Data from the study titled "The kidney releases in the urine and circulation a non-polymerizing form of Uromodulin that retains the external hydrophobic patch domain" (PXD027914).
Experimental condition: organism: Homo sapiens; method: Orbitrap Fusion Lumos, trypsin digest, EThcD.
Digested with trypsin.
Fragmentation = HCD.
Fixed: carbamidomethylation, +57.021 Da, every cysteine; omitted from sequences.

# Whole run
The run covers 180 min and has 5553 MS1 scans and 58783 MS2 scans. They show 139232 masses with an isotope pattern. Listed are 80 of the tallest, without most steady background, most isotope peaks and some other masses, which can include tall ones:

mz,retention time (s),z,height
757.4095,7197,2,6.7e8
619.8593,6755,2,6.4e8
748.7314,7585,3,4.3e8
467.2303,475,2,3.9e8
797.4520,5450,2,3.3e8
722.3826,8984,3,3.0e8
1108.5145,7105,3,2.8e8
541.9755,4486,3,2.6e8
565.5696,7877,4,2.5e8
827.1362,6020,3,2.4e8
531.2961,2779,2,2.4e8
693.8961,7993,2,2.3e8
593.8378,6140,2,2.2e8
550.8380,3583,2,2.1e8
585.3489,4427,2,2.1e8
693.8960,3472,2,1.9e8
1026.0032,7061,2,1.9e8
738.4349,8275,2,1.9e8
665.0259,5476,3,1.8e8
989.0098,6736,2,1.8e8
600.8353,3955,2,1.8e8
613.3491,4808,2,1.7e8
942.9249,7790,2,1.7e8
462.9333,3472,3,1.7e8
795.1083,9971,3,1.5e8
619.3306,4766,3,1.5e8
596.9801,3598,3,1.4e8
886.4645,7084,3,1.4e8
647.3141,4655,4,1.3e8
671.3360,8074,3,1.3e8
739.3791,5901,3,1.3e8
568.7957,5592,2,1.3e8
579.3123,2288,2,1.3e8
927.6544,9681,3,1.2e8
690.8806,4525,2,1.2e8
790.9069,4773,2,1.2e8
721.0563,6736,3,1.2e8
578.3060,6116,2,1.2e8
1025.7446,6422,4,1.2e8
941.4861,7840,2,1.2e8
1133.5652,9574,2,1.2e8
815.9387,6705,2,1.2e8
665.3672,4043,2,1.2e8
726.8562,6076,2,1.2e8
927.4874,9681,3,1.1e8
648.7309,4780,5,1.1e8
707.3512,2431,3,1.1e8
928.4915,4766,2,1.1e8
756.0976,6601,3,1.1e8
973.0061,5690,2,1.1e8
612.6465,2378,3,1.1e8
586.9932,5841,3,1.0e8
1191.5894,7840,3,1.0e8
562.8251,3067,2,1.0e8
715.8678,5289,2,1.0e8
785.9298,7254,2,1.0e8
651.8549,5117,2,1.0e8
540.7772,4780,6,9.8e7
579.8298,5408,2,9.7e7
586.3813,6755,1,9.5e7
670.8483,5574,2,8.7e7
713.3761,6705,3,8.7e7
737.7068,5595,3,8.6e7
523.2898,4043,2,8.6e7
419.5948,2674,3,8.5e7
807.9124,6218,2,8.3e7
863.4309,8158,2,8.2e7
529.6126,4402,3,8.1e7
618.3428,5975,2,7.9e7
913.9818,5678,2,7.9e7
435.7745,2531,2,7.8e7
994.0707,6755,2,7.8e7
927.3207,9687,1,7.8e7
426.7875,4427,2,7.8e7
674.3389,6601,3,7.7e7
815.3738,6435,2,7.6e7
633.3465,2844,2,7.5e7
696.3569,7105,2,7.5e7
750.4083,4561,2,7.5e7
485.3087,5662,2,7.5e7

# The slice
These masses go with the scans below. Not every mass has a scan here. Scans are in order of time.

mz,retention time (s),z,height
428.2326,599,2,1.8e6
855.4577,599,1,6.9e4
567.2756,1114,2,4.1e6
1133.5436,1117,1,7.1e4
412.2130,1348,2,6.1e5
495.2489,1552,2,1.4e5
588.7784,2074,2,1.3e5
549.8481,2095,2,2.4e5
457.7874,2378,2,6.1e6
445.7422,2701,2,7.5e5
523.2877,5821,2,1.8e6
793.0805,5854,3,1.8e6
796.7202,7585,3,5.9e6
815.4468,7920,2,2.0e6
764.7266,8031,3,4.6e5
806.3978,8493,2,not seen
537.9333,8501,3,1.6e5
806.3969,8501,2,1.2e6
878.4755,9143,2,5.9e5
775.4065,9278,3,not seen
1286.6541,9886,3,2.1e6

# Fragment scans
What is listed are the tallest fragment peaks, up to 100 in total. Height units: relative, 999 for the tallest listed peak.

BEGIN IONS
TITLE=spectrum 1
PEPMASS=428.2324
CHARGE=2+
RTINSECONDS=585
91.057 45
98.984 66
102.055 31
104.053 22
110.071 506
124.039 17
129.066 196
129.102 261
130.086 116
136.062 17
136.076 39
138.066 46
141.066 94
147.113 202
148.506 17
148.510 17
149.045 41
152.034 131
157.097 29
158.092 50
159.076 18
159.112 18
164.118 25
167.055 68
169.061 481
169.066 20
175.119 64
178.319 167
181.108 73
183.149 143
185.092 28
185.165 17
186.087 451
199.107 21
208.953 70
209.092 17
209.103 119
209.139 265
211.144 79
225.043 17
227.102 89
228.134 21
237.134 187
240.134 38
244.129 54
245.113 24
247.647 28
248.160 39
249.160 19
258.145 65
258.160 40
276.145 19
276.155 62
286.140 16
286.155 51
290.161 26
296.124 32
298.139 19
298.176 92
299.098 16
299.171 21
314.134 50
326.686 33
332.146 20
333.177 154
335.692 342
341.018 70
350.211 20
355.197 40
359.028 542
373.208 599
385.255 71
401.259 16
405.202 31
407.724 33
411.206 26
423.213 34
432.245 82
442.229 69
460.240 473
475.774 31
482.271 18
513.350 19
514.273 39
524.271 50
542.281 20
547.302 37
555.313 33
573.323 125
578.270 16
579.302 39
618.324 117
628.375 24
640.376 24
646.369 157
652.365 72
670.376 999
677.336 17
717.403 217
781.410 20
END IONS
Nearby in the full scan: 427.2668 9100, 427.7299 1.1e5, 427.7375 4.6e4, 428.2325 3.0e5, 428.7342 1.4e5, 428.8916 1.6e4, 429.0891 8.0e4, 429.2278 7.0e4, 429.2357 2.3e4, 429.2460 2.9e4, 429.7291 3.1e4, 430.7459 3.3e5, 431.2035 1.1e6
Peak assignments: {"y1 +K": 147.113, "y2 +E": 276.155, "y3 +G": 333.177, "y4 +V": 432.245, "y5 +W": 618.324, "b2 +HV": 237.134, "b3 +W": 423.213, "b5 +VG": 579.302, "y1-H2O": 129.102, "y1-NH3": 130.086, "y2-H2O": 258.145, "b3-H2O": 405.202, "a2": 209.139, "VGE internal": 286.140, "E immonium": 102.055, "H immonium": 110.071}
Ranked matches: {"HVWVGEK with an M+1 precursor": "high"}

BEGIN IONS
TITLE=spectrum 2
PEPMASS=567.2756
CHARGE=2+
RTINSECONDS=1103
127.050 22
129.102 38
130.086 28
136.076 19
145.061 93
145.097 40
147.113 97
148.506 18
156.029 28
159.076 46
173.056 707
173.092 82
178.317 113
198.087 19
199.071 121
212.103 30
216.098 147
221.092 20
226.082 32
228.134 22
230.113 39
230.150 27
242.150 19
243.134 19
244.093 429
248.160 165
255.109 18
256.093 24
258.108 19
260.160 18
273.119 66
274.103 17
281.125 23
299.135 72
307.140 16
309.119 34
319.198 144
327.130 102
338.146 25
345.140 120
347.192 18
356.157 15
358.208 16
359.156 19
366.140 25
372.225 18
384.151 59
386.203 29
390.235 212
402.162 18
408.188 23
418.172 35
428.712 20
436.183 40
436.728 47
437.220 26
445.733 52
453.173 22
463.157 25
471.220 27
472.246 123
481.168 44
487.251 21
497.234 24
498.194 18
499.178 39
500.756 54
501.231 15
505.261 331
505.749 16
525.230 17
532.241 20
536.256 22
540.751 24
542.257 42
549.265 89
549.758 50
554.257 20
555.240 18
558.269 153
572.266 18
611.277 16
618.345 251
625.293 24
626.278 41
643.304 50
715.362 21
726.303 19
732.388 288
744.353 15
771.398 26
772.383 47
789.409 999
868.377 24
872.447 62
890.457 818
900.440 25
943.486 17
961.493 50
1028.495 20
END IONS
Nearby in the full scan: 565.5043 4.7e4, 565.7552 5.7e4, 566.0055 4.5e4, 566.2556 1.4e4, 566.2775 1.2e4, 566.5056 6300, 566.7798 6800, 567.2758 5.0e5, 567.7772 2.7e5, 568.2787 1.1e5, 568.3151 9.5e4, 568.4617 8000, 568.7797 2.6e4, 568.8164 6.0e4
Peak assignments: {"y1 +K": 147.113, "y2 +T": 248.160, "y3 +A": 319.198, "y4 +A": 390.235, "y5 +D": 505.261, "y6 +I": 618.345, "y7 +N": 732.388, "y8 +G": 789.409, "y9 +T": 890.457, "y9 2+": 445.733, "y10 +A": 961.493, "b2 +DG": 173.056, "b3 +A": 244.093, "b4 +T": 345.140, "b5 +G": 402.162, "y1-H2O": 129.102, "y1-NH3": 130.086, "y2-H2O": 230.150, "y4-H2O": 372.225, "y5-H2O": 487.251, "y7-NH3": 715.362, "y8-H2O": 771.398, "y8-NH3": 772.383, "y8-H2O 2+": 386.203, "y9-H2O": 872.447, "y9-H2O 2+": 436.728, "y9-NH3 2+": 437.220, "y10-H2O": 943.486, "y10-H2O 2+": 472.246, "y11-H2O 2+": 500.756, "b3-H2O": 226.082, "b4-H2O": 327.130, "b5-H2O": 384.151, "b6-H2O": 498.194, "b6-NH3": 499.178, "b7-H2O": 611.277, "b8-H2O": 726.303, "b10-H2O": 868.377, "a2": 145.061, "a3": 216.098, "precursor-H2O 2+": 558.269, "AT-CO internal": 145.097, "TG internal": 159.076, "AT internal": 173.092, "GAT-H2O internal": 212.103, "NI internal": 228.134, "GAT internal": 230.113, "TGN-H2O internal": 255.109, "DAA internal": 258.108, "TGN internal": 273.119, "DAAT internal": 359.156}
Ranked matches: {"DGATGNIDAATK": "very high"}

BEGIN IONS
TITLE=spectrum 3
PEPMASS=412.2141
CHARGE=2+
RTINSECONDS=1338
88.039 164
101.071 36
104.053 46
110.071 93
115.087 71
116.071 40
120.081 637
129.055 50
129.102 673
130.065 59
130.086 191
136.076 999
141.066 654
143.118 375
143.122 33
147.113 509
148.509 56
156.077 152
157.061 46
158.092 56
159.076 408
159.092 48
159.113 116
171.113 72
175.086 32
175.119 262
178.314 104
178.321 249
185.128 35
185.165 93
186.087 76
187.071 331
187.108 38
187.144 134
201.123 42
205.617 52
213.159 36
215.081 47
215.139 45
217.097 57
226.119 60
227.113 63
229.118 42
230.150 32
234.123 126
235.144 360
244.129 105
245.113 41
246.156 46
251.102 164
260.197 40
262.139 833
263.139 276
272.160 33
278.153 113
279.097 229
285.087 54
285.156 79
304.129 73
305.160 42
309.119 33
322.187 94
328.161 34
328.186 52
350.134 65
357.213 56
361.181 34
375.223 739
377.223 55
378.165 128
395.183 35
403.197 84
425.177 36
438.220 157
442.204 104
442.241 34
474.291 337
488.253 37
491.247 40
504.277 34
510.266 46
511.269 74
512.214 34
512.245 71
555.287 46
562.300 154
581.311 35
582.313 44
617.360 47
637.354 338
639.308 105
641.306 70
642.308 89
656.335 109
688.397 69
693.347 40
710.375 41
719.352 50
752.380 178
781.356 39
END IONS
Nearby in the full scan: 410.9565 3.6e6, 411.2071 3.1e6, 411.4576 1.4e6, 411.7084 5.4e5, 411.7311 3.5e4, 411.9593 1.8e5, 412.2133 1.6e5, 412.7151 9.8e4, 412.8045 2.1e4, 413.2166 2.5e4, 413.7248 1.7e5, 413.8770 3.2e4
Peak assignments: {"y1 +K": 147.113, "y2 +D": 262.139, "y3 +L": 375.223, "y4 +V": 474.291, "b3 +SFD": 350.134, "y1-H2O": 129.102, "y1-NH3": 130.086, "y2-H2O": 244.129, "y2-NH3": 245.113, "y3-H2O": 357.213, "b2-H2O": 217.097, "DVL internal": 328.186, "D immonium": 88.039, "F immonium": 120.081}
Ranked matches: {"SFDVLDK": "low", "EGYVDLK": "very low"}
More than one peptide fits the precursor and some of the fragments.

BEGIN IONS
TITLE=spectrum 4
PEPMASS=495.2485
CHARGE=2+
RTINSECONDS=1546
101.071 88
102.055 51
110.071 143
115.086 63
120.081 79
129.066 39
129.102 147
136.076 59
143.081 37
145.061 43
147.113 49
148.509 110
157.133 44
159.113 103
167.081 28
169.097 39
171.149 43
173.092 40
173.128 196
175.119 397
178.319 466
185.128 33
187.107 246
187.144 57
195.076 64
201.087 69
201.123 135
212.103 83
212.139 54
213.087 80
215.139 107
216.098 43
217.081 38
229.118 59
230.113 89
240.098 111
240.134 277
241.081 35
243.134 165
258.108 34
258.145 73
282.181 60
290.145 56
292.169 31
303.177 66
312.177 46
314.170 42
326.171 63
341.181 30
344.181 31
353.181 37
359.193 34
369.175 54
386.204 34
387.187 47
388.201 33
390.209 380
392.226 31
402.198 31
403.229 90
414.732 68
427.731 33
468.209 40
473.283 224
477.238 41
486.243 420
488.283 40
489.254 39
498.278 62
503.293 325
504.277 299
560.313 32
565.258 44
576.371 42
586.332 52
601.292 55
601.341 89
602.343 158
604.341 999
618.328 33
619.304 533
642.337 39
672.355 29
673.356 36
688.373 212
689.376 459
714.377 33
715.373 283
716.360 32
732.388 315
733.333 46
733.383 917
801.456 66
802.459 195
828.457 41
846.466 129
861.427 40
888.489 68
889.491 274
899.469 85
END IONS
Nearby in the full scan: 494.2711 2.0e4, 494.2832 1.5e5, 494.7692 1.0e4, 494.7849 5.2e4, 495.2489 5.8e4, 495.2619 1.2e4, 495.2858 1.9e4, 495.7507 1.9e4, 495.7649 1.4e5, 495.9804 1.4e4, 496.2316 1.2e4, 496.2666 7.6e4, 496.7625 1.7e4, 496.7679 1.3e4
Peak assignments: {"y1 +R": 175.119, "y2 +D": 290.145, "y3 +L": 403.229, "y4 +T": 504.277, "y5 +D": 619.304, "y6 +I": 732.388, "y7 +E": 861.427, "b2 +QE": 258.108, "y3-NH3": 386.204, "y5-H2O": 601.292, "y6-H2O": 714.377, "b2-H2O": 240.098, "b2-NH3": 241.081, "b3-H2O": 353.181, "b4-H2O": 468.209, "a1": 101.071, "a2": 230.113, "precursor-H2O 2+": 486.243, "E immonium": 102.055}
Ranked matches: {"QEIDTLDR": "very high"}

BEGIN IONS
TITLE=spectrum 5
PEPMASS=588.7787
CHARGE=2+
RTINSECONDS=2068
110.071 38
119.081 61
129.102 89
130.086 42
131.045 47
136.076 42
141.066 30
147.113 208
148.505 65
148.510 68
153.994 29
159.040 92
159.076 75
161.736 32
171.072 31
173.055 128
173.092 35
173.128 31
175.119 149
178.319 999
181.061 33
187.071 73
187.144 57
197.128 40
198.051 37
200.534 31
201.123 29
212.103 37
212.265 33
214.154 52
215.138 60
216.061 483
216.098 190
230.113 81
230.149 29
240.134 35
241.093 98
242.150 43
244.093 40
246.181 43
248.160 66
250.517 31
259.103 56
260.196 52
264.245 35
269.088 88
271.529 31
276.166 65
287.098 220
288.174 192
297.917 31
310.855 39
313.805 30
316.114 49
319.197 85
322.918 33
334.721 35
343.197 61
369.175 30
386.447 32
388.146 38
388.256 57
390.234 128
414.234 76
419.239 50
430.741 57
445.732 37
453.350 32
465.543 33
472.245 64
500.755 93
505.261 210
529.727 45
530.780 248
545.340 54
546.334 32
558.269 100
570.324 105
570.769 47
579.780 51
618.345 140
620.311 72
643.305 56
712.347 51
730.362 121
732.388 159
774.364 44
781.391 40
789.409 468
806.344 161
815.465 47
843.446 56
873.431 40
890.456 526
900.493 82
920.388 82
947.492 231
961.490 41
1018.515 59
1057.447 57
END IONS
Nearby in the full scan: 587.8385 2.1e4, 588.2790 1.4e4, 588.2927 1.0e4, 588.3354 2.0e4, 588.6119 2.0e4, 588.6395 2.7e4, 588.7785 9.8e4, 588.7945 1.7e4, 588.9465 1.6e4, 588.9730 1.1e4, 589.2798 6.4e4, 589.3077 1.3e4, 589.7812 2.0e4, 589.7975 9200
Compared with scan 2, the neutral mass is about 43.01 Da heavier. Recurring here: scan 2's y4, y5, y6, y7, y8, y9, y9 2+ and y10. Shifted by that mass: that scan's b2 to 216.061, b3 to 287.098, b4 to 388.146.
Peak assignments: {"y1 +K": 147.113, "y2 +T": 248.160, "y3 +A": 319.197, "y4 +A": 390.234, "y5 +D": 505.261, "y6 +I": 618.345, "y7 +N": 732.388, "y8 +G": 789.409, "y9 +T": 890.456, "y9 2+": 445.732, "y10 +A": 961.490, "y11 +G": 1018.515, "b1 +(+43.01)-D": 159.040, "b2 +G": 216.061, "b3 +A": 287.098, "b4 +T": 388.146, "y1-H2O": 129.102, "y1-NH3": 130.086, "y2-H2O": 230.149, "y9-NH3": 873.431, "y10-H2O 2+": 472.245, "y11-H2O 2+": 500.755, "b2-H2O": 198.051, "b3-H2O": 269.088, "a1": 131.045, "a3": 259.103, "GAT-H2O internal": 212.103, "GAT internal": 230.113}
Ranked matches: {"(+43.01)-DGATGNIDAATK": "high"}

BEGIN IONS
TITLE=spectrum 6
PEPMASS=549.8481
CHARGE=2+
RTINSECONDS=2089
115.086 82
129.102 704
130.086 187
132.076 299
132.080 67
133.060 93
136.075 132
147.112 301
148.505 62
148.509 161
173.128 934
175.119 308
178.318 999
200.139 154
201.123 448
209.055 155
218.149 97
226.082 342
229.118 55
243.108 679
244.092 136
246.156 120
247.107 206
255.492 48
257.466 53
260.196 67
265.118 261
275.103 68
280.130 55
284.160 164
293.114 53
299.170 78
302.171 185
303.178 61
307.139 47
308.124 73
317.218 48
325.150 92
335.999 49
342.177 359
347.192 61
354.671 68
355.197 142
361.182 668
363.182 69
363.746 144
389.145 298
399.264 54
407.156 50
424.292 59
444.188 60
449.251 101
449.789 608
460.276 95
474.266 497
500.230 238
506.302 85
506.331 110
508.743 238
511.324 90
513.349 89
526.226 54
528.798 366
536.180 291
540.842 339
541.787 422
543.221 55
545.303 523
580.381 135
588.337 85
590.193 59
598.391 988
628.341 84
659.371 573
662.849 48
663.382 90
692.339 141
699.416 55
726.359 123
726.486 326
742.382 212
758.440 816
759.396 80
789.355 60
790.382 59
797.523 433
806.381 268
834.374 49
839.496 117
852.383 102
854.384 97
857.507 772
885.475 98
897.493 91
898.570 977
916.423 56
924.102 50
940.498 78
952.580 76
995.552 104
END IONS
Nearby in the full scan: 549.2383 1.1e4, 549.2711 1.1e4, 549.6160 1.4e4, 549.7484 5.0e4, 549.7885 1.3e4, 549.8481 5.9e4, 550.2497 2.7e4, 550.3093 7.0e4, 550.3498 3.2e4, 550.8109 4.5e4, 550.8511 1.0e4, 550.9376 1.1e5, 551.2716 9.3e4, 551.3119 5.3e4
Peak assignments: {"y1 +K": 147.112, "y2 +L": 260.196, "y3 +G": 317.218, "y6 +PLA": 598.391, "y7 +K": 726.486, "y7 2+": 363.746, "y8 +A": 797.523, "y8 2+": 399.264, "y9 +T": 898.570, "y9 2+": 449.789, "y10 2+ +L": 506.331, "b2 +SL": 201.123, "b3 +T": 302.171, "b9": 839.496, "b10 +L": 952.580, "y1-H2O": 129.102, "y1-NH3": 130.086, "b3-H2O": 284.160, "b4-H2O": 355.197, "a2": 173.128, "precursor-H2O 2+": 540.842}
Ranked matches: {"SLTAKPLAGLK": "very high"}
Likely co-fragmented peptide: NQVVAQLEAK, charge 2, m/z 550.31; its peaks: y2 218.149, b2 243.108, b3 342.177, y3 347.192, y4 460.276, y5 588.337, y6 659.371, y7 758.440, y8 857.507

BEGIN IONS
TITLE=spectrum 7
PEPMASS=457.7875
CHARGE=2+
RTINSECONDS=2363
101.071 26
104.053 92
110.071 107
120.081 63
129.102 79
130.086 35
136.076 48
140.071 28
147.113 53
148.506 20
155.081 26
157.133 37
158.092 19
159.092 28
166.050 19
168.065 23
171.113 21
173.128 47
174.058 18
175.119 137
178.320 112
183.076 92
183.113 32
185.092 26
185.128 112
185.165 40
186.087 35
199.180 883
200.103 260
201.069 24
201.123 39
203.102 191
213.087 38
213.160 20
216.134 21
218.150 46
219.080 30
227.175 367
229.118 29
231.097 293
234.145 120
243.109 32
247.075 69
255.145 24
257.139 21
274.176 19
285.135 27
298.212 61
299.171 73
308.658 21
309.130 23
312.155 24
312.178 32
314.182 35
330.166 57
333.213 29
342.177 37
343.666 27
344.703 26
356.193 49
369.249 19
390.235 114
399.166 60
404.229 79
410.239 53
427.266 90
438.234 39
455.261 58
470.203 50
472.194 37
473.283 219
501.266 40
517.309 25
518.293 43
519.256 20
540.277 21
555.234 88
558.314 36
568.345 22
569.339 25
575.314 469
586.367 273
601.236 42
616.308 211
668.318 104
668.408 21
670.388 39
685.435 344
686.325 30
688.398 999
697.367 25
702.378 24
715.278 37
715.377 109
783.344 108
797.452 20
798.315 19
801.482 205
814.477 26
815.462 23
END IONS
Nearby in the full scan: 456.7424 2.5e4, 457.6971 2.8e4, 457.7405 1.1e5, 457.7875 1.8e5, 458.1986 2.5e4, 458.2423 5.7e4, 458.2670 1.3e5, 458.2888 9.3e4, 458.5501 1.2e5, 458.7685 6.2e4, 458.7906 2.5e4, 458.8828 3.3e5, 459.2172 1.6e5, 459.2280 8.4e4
Peak assignments: {"y1 +K": 147.113, "y2 +S": 234.145, "y3 +V": 333.213, "y4 +G": 390.235, "y5 +Q": 518.293, "y6 +G": 575.314, "y7 +L": 688.398, "y7 2+": 344.703, "y8 +L": 801.482, "b2 +LL": 227.175, "y1-H2O": 129.102, "y1-NH3": 130.086, "y2-H2O": 216.134, "y5-NH3": 501.266, "y7-H2O": 670.388, "a2": 199.180, "GQG internal": 243.109, "LGQ internal": 299.171, "GQGV internal": 342.177, "LGQG internal": 356.193, "Q immonium": 101.071}
Ranked matches: {"LLLGQGVSK": "very high"}

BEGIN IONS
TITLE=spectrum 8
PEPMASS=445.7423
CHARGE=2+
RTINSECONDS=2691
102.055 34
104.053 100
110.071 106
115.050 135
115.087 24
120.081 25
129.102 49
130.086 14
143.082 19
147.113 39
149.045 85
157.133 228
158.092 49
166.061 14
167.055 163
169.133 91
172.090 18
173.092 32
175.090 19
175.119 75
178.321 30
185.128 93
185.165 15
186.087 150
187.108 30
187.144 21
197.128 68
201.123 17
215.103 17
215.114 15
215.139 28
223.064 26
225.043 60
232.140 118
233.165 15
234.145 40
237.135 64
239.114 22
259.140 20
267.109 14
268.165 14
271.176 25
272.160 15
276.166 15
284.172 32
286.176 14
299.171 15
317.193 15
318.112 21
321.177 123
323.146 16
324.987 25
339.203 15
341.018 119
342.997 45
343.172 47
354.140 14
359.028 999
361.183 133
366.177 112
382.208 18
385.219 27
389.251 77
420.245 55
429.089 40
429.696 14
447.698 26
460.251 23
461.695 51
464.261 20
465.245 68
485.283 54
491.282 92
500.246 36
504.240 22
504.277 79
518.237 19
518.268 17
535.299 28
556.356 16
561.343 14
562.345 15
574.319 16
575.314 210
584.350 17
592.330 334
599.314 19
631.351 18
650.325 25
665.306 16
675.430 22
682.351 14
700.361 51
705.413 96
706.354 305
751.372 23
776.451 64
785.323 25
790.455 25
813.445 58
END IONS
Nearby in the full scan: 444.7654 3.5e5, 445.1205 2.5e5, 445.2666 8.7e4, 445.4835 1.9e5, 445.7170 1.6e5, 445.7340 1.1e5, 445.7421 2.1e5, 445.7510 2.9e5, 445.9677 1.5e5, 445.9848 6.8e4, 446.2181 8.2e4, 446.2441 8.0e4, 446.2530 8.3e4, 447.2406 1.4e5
Peak assignments: {"y1 +R": 175.119, "y2 +T": 276.166, "y3 +I": 389.251, "y4 +D": 504.277, "y5 +A": 575.314, "y6 +M": 706.354, "b2 +AL": 185.128, "y1-NH3": 158.092, "y2-NH3": 259.140, "a2": 157.133, "MAD internal": 318.112, "M immonium": 104.053}
Ranked matches: {"ALMADITR": "very high"}

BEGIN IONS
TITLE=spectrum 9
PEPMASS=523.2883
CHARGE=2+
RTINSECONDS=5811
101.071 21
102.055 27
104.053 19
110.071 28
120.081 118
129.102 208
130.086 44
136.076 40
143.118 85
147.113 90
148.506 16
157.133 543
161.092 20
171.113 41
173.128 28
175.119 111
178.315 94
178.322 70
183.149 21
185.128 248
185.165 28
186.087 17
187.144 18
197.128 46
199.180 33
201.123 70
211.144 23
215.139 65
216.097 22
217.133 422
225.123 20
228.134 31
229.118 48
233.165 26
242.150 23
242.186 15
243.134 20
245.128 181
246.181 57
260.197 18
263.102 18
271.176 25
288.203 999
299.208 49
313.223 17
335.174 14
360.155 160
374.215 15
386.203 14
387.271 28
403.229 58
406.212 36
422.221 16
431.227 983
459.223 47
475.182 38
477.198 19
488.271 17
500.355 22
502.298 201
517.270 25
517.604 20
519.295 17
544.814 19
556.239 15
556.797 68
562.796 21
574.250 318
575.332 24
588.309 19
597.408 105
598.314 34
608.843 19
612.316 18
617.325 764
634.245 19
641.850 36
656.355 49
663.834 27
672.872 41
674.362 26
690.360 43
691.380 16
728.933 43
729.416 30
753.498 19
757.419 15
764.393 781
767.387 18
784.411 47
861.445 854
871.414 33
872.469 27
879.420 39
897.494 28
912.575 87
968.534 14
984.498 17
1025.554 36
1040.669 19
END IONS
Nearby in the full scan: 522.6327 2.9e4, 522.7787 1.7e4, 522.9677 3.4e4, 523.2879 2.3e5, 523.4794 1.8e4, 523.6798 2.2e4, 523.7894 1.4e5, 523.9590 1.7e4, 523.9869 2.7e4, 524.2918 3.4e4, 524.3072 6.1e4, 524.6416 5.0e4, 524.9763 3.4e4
Peak assignments: {"y1 +R": 175.119, "y2 +I": 288.203, "y3 +D": 403.229, "y4 +V": 502.298, "y5 +D": 617.325, "y6 +F": 764.393, "y7 +P": 861.445, "y7 2+": 431.227, "b2 +AL": 185.128, "y2-NH3": 271.176, "y3-NH3": 386.203, "y7-H2O 2+": 422.221, "a2": 157.133, "LP-CO internal": 183.149, "DI-CO internal": 201.123, "LP internal": 211.144, "PF-CO internal": 217.133, "DI internal": 229.118, "PF internal": 245.128, "FD internal": 263.102, "PFD internal": 360.155, "PFDV internal": 459.223, "FDVD internal": 477.198, "PFDVD internal": 574.250, "F immonium": 120.081}
Ranked matches: {"ALPFDVDIR": "very high"}

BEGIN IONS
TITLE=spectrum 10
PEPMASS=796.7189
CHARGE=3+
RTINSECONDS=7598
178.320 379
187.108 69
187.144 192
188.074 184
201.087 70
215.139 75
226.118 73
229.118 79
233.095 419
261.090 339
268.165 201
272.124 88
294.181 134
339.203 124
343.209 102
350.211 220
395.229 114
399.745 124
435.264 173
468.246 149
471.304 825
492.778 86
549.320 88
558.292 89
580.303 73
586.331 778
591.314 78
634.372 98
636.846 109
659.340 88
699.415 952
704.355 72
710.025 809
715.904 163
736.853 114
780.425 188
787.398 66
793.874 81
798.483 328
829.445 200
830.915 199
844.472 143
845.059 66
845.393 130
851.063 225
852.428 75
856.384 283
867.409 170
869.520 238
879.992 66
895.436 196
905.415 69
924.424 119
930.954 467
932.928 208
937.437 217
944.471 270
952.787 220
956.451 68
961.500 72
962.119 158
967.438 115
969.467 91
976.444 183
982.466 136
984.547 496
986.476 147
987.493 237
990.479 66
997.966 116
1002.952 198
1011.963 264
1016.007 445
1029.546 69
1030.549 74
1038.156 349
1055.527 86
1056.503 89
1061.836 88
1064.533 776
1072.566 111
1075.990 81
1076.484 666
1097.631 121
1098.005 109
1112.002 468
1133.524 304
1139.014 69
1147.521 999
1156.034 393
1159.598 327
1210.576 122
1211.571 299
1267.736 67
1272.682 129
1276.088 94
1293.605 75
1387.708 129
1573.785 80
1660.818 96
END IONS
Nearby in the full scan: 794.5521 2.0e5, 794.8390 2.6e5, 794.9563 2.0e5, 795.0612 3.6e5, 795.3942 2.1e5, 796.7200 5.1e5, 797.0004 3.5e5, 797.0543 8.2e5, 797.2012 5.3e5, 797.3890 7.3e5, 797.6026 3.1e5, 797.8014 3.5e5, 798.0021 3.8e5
Peak assignments: {"y2 +FK": 294.181, "y3 +T": 395.229, "y4 +Y": 558.292, "y5 +T": 659.340, "y7 +GL": 829.445, "y8 +D": 944.471, "y9 +K": 1072.566, "y10 +S": 1159.598, "y10 2+": 580.303, "y11 +I": 1272.682, "y11 2+": 636.846, "y12 +D": 1387.708, "y13 +W": 1573.785, "y13 2+": 787.398, "y14 +S": 1660.818, "y14 2+": 830.915, "y15 2+ +E": 895.436, "y16 2+ +A": 930.954, "y17 2+ +L": 987.493, "y18 2+ +G": 1016.007, "y19 2+ +P": 1064.533, "y19 3+": 710.025, "b2 +ME": 261.090, "a2": 233.095, "PGL internal": 268.165, "PGLA internal": 339.203, "PGLAE internal": 468.246}
Ranked matches: {"MEPGLAESWDISKDGLTYTFK": "very high"}

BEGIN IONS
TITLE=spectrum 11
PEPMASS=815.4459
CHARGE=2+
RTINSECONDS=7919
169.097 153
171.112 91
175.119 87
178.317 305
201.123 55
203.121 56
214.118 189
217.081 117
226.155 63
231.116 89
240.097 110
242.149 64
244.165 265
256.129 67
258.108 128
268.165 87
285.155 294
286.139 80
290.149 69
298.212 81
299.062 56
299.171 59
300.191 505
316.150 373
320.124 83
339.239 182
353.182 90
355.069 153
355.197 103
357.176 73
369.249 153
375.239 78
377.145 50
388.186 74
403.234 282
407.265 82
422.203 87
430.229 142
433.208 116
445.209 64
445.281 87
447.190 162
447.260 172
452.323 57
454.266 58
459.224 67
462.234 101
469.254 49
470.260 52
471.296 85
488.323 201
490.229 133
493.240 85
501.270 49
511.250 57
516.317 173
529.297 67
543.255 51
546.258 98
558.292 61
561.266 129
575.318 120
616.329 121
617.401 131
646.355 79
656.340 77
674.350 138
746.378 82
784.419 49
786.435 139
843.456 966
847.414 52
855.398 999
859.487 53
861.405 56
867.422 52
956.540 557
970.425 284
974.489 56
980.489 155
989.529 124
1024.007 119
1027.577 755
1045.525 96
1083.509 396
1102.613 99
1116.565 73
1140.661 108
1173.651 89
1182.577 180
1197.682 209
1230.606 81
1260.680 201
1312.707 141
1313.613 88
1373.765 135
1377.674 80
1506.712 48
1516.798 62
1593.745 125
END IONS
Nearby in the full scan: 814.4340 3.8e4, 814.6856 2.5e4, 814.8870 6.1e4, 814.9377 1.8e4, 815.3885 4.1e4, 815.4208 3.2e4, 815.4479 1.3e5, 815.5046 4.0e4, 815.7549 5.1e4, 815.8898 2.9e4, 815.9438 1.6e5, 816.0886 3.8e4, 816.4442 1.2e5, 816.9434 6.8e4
Peak assignments: {"y2 +PK": 244.165, "y4 +GE": 430.229, "y5 +V": 529.297, "y6 +S": 616.329, "y8 +GL": 786.435, "y9 +G": 843.456, "y10 +I": 956.540, "y11 +A": 1027.577, "y12 +L": 1140.661, "y13 +G": 1197.682, "y14 +D": 1312.707, "y16 +GF": 1516.798, "b2 +IG": 171.112, "b4 +FD": 433.208, "b5 +G": 490.229, "b7 +LA": 674.350, "y2-H2O": 226.155, "y3-H2O": 355.197, "y10-NH3 2+": 470.260, "b7-H2O": 656.340, "a5": 462.234, "a7": 646.355, "GLA internal": 242.149, "DGL internal": 286.139, "LAI internal": 298.212, "AIGG internal": 299.171, "LSV internal": 300.191, "GFD internal": 320.124, "DGLA internal": 357.176, "GFDG internal": 377.145}
Ranked matches: {"IGFDGLAIGGLSVGEPK": "very high"}
Likely co-fragmented peptide: TDVMVLDPSSDFFR, charge 2, m/z 814.89; its peaks: y1 175.119, b2 217.081, b3 316.150, b4 447.190, y3 469.254, b5 546.258, y7 855.398, y8 970.425, y9 1083.509, y10 1182.577, y11 1313.613

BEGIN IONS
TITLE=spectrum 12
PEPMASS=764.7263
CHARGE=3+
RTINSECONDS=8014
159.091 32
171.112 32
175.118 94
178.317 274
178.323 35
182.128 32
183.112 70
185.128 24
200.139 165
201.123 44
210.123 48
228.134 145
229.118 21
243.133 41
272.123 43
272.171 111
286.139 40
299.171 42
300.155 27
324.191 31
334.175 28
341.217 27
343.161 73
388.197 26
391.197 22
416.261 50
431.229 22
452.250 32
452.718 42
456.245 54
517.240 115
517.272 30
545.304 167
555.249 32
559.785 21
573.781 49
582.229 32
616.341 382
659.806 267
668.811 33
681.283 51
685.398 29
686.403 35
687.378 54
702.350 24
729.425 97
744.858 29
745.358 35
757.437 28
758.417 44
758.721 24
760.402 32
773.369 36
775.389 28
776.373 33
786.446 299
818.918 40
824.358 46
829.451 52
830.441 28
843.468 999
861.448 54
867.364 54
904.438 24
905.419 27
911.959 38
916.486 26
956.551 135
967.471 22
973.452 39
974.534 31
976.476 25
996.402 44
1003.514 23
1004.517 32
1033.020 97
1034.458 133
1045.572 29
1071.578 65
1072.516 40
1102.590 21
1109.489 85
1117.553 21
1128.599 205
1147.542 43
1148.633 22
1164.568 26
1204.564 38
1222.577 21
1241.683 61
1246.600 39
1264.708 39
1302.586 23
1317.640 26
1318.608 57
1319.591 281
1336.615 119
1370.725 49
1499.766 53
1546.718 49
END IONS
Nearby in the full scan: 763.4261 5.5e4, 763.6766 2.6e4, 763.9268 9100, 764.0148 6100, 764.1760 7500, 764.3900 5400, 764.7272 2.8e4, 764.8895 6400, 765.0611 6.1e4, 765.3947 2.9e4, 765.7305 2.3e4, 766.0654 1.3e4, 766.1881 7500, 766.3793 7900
Peak assignments: {"y1 +R": 175.118, "y3 +QL": 416.261, "y4 +E": 545.304, "y5 +A": 616.341, "y6 +L": 729.425, "y7 +G": 786.446, "y8 +G": 843.468, "y9 +I": 956.551, "y10 +D": 1071.578, "y11 +G": 1128.599, "y12 +L": 1241.683, "y13 +E": 1370.725, "y14 +E": 1499.766, "y15 2+ +H": 818.918, "y16 2+ +W": 911.959, "y17 2+ +E": 976.476, "y18 2+ +L": 1033.020, "b2 +QV": 228.134, "b3 +L": 341.217, "b9": 1164.568, "b11 +GD": 1336.615, "b11 2+": 668.811, "y17-H2O 2+": 967.471, "b2-H2O": 210.123, "b3-NH3": 324.191, "b4-H2O": 452.250, "b6-H2O": 775.389, "b6-NH3": 776.373, "b6-H2O 2+": 388.197, "b7-H2O": 904.438, "b7-NH3": 905.419, "b7-H2O 2+": 452.718, "b8-NH3": 1034.458, "b8-H2O 2+": 517.240, "b9-NH3": 1147.542, "b9-H2O 2+": 573.781, "b10-NH3": 1204.564, "b11-H2O": 1318.608, "b11-NH3": 1319.591, "b11-H2O 2+": 659.806, "b13-H2O 2+": 744.858, "b14-NH3": 1546.718, "b14-H2O 2+": 773.369, "a2": 200.139, "precursor-H2O 3+": 758.721, "LG internal": 171.112, "LA internal": 185.128, "DI-CO internal": 201.123, "DI internal": 229.118, "LE internal": 243.133, "LGD internal": 286.139, "GGLA internal": 299.171, "ELG internal": 300.155, "GDIG internal": 343.161, "EWHE internal": 582.229, "W immonium": 159.091, "b13-H2O 2+ 13C": 745.358}
Ranked matches: {"QVLEWHEELGDIGGLAEQLR": "very high"}

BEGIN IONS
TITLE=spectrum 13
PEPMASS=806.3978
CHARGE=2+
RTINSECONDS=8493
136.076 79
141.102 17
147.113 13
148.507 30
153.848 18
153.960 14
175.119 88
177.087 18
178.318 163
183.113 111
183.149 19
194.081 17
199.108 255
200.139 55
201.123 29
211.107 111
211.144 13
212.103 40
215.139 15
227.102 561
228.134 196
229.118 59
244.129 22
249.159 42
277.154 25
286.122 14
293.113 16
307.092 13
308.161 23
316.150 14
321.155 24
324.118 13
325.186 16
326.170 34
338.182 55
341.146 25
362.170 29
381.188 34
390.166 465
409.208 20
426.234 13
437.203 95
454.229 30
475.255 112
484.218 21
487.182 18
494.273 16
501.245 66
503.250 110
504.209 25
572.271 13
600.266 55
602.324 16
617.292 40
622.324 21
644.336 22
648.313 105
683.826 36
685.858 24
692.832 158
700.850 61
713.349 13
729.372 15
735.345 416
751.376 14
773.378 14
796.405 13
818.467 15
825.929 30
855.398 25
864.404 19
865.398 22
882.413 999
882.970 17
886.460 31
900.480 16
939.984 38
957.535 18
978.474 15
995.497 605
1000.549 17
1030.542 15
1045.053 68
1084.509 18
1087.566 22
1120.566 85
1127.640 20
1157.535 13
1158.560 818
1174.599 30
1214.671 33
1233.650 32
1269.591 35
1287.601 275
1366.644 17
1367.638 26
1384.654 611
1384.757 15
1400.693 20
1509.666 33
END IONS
Peak assignments: {"y1 +R": 175.119, "y2 +Y": 338.182, "y3 +Y": 501.245, "y4 +F": 648.313, "y5 +S": 735.345, "y6 +F": 882.413, "y7 +I": 995.497, "y8 +Y": 1158.560, "y9 +E": 1287.601, "y10 +P": 1384.654, "y10 2+": 692.832, "b2 +LN": 228.134, "b3 +P": 325.186, "b4 +E": 454.229, "b5 +Y": 617.292, "y2-NH3": 321.155, "y3-NH3": 484.218, "y6-H2O": 864.404, "y7-NH3": 978.474, "y9-H2O": 1269.591, "y10-H2O": 1366.644, "y10-NH3": 1367.638, "y10-H2O 2+": 683.826, "b2-NH3": 211.107, "b3-NH3": 308.161, "b4-NH3": 437.203, "b5-NH3": 600.266, "b6-NH3": 713.349, "a2": 200.139, "a4": 426.234, "PE-CO internal": 199.108, "NP internal": 212.103, "PE internal": 227.102, "YI-CO internal": 249.159, "YI internal": 277.154, "EY internal": 293.113, "NPE internal": 341.146, "PEY internal": 390.166, "PEYI internal": 503.250, "NPEY internal": 504.209, "Y immonium": 136.076}
Ranked matches: {"LNPEYIFSFYYR": "very high"}

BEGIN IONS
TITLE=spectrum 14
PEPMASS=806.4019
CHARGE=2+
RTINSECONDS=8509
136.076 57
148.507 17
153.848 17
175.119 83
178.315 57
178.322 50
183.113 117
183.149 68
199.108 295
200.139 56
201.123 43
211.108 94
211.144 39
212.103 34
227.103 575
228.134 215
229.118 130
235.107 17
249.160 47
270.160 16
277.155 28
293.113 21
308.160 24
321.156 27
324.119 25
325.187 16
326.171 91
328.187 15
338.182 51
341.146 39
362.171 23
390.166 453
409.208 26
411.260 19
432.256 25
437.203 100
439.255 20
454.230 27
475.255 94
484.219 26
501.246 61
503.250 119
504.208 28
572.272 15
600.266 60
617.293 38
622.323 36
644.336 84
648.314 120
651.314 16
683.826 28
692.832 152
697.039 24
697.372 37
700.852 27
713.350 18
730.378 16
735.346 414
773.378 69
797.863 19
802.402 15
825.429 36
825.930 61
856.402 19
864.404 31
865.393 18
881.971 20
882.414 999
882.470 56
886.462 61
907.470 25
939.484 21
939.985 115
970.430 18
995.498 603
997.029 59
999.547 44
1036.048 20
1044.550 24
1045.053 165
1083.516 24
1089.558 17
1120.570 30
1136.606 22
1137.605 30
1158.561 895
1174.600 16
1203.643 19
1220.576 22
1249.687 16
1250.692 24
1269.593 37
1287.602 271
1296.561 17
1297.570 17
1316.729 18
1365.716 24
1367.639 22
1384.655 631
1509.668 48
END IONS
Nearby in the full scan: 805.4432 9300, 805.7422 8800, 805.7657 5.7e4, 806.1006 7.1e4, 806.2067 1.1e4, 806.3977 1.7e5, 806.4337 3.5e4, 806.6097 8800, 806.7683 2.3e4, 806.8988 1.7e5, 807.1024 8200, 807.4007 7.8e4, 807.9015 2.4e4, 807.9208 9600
Same precursor as scan 13 and at about the same time. Recurring here: scan 13's y4, y5, y6, y7, y8, y9, y10 and y10 2+.
Peak assignments: {"y1 +R": 175.119, "y2 +Y": 338.182, "y3 +Y": 501.246, "y4 +F": 648.314, "y5 +S": 735.346, "y6 +F": 882.414, "y7 +I": 995.498, "y8 +Y": 1158.561, "y9 +E": 1287.602, "y10 +P": 1384.655, "y10 2+": 692.832, "b2 +LN": 228.134, "b3 +P": 325.187, "b4 +E": 454.230, "b5 +Y": 617.293, "b6 +I": 730.378, "y2-NH3": 321.156, "y3-NH3": 484.219, "y6-H2O": 864.404, "y6-NH3": 865.393, "y9-H2O": 1269.593, "y10-NH3": 1367.639, "y10-H2O 2+": 683.826, "b2-NH3": 211.108, "b3-NH3": 308.160, "b4-NH3": 437.203, "b5-NH3": 600.266, "b6-NH3": 713.350, "a2": 200.139, "PE-CO internal": 199.108, "NP internal": 212.103, "PE internal": 227.103, "FS internal": 235.107, "YI-CO internal": 249.160, "YI internal": 277.155, "EY internal": 293.113, "NPE internal": 341.146, "PEY internal": 390.166, "PEYI internal": 503.250, "NPEY internal": 504.208, "Y immonium": 136.076}
Ranked matches: {"LNPEYIFSFYYR": "high"}

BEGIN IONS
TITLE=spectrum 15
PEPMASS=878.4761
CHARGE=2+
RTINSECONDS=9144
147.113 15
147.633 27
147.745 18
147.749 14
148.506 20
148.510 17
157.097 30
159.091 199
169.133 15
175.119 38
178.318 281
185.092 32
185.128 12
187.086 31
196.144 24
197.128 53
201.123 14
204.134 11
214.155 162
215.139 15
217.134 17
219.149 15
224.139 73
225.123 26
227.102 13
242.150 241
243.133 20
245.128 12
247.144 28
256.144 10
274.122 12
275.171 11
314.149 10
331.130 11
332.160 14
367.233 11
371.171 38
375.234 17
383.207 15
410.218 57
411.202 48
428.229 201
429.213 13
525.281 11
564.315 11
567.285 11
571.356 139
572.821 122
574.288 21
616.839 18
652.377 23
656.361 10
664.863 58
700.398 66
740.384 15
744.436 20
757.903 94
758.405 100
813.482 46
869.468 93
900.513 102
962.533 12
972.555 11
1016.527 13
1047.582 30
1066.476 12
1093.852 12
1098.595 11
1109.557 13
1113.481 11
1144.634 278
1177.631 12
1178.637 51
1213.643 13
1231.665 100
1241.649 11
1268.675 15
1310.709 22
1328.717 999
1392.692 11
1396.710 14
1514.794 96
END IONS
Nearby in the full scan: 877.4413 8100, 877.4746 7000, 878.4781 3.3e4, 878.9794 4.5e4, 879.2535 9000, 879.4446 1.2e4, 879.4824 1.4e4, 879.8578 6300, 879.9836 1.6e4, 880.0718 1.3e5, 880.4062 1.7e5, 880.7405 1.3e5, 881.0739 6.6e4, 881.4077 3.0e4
Peak assignments: {"y1 +R": 175.119, "y3 +LS": 375.234, "y5 +PV": 571.356, "y6 +E": 700.398, "y7 +L": 813.482, "y8 +S": 900.513, "y9 +F": 1047.582, "y10 +P": 1144.634, "y10 2+": 572.821, "y11 +S": 1231.665, "y12 +P": 1328.717, "y12 2+": 664.863, "y13 +W": 1514.794, "y13 2+": 757.903, "b2 +QL": 242.150, "b3 +W": 428.229, "b4 +P": 525.281, "y12-H2O": 1310.709, "b2-H2O": 224.139, "b2-NH3": 225.123, "b3-H2O": 410.218, "b3-NH3": 411.202, "a2": 214.155, "precursor-H2O 2+": 869.468, "PS-CO internal": 157.097, "PV-CO internal": 169.133, "PS internal": 185.092, "PV internal": 197.128, "SL internal": 201.123, "LE-CO internal": 215.139, "PF-CO internal": 217.134, "EP internal": 227.102, "LE internal": 243.133, "PF internal": 245.128, "SPF-H2O internal": 314.149, "SPF internal": 332.160, "WPS internal": 371.171, "PSPF internal": 429.213, "PFSLE internal": 574.288, "W immonium": 159.091, "y13 2+ 13C": 758.405}
Ranked matches: {"QLWPSPFSLEPVLSR": "very high"}

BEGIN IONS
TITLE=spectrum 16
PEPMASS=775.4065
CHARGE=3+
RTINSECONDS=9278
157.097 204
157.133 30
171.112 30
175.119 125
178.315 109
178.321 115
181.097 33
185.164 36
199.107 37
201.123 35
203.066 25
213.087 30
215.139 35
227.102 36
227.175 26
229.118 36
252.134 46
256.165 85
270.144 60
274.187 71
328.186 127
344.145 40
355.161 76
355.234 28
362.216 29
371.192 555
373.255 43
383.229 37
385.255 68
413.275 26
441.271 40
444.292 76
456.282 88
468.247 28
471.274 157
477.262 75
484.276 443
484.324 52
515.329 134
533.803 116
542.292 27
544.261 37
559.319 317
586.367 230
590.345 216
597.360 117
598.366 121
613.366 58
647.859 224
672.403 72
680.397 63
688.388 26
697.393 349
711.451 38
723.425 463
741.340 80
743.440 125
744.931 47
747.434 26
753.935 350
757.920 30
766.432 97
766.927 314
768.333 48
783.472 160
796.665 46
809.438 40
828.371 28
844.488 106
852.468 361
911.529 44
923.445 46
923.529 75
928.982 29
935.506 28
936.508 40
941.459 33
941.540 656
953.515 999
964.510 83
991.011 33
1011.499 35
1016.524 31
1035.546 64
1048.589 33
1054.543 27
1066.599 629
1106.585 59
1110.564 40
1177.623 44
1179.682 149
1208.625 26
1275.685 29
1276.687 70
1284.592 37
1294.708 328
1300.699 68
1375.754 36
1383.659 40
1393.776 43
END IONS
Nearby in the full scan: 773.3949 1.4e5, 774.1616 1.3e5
Peak assignments: {"y1 +R": 175.119, "y5": 559.319, "y6 +L": 672.403, "y7 +A": 743.440, "y8 +T": 844.488, "y9 +P": 941.540, "y9 2+": 471.274, "b2 +SD": 203.066, "b7": 741.340, "b8 +S": 828.371, "b9 +L": 941.459, "b10 +L": 1054.543, "b12 +DD": 1284.592, "b13 +V": 1383.659, "y5-NH3": 542.292, "y9-H2O": 923.529, "y21-NH3 2+": 1110.564, "b9-H2O": 923.445}
Ranked matches: {"SDAPEQLSLLDDVPTALPSLSR": "very high"}

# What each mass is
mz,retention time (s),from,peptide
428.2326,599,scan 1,HVWVGEK with an M+1 precursor
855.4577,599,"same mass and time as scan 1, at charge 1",HVWVGEK with an M+1 precursor
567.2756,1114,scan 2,DGATGNIDAATK
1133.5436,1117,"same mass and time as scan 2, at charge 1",DGATGNIDAATK
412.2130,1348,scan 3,SFDVLDK (only a guess)
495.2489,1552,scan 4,QEIDTLDR
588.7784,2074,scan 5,(+43.01)-DGATGNIDAATK
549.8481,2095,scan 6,SLTAKPLAGLK
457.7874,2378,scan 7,LLLGQGVSK
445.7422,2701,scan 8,ALMADITR
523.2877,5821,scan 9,ALPFDVDIR
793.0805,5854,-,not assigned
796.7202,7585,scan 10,MEPGLAESWDISKDGLTYTFK
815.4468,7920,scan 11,IGFDGLAIGGLSVGEPK
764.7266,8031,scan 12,QVLEWHEELGDIGGLAEQLR
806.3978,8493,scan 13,LNPEYIFSFYYR
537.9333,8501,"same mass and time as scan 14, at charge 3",LNPEYIFSFYYR
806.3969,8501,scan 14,LNPEYIFSFYYR
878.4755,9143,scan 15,QLWPSPFSLEPVLSR
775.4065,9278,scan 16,SDAPEQLSLLDDVPTALPSLSR
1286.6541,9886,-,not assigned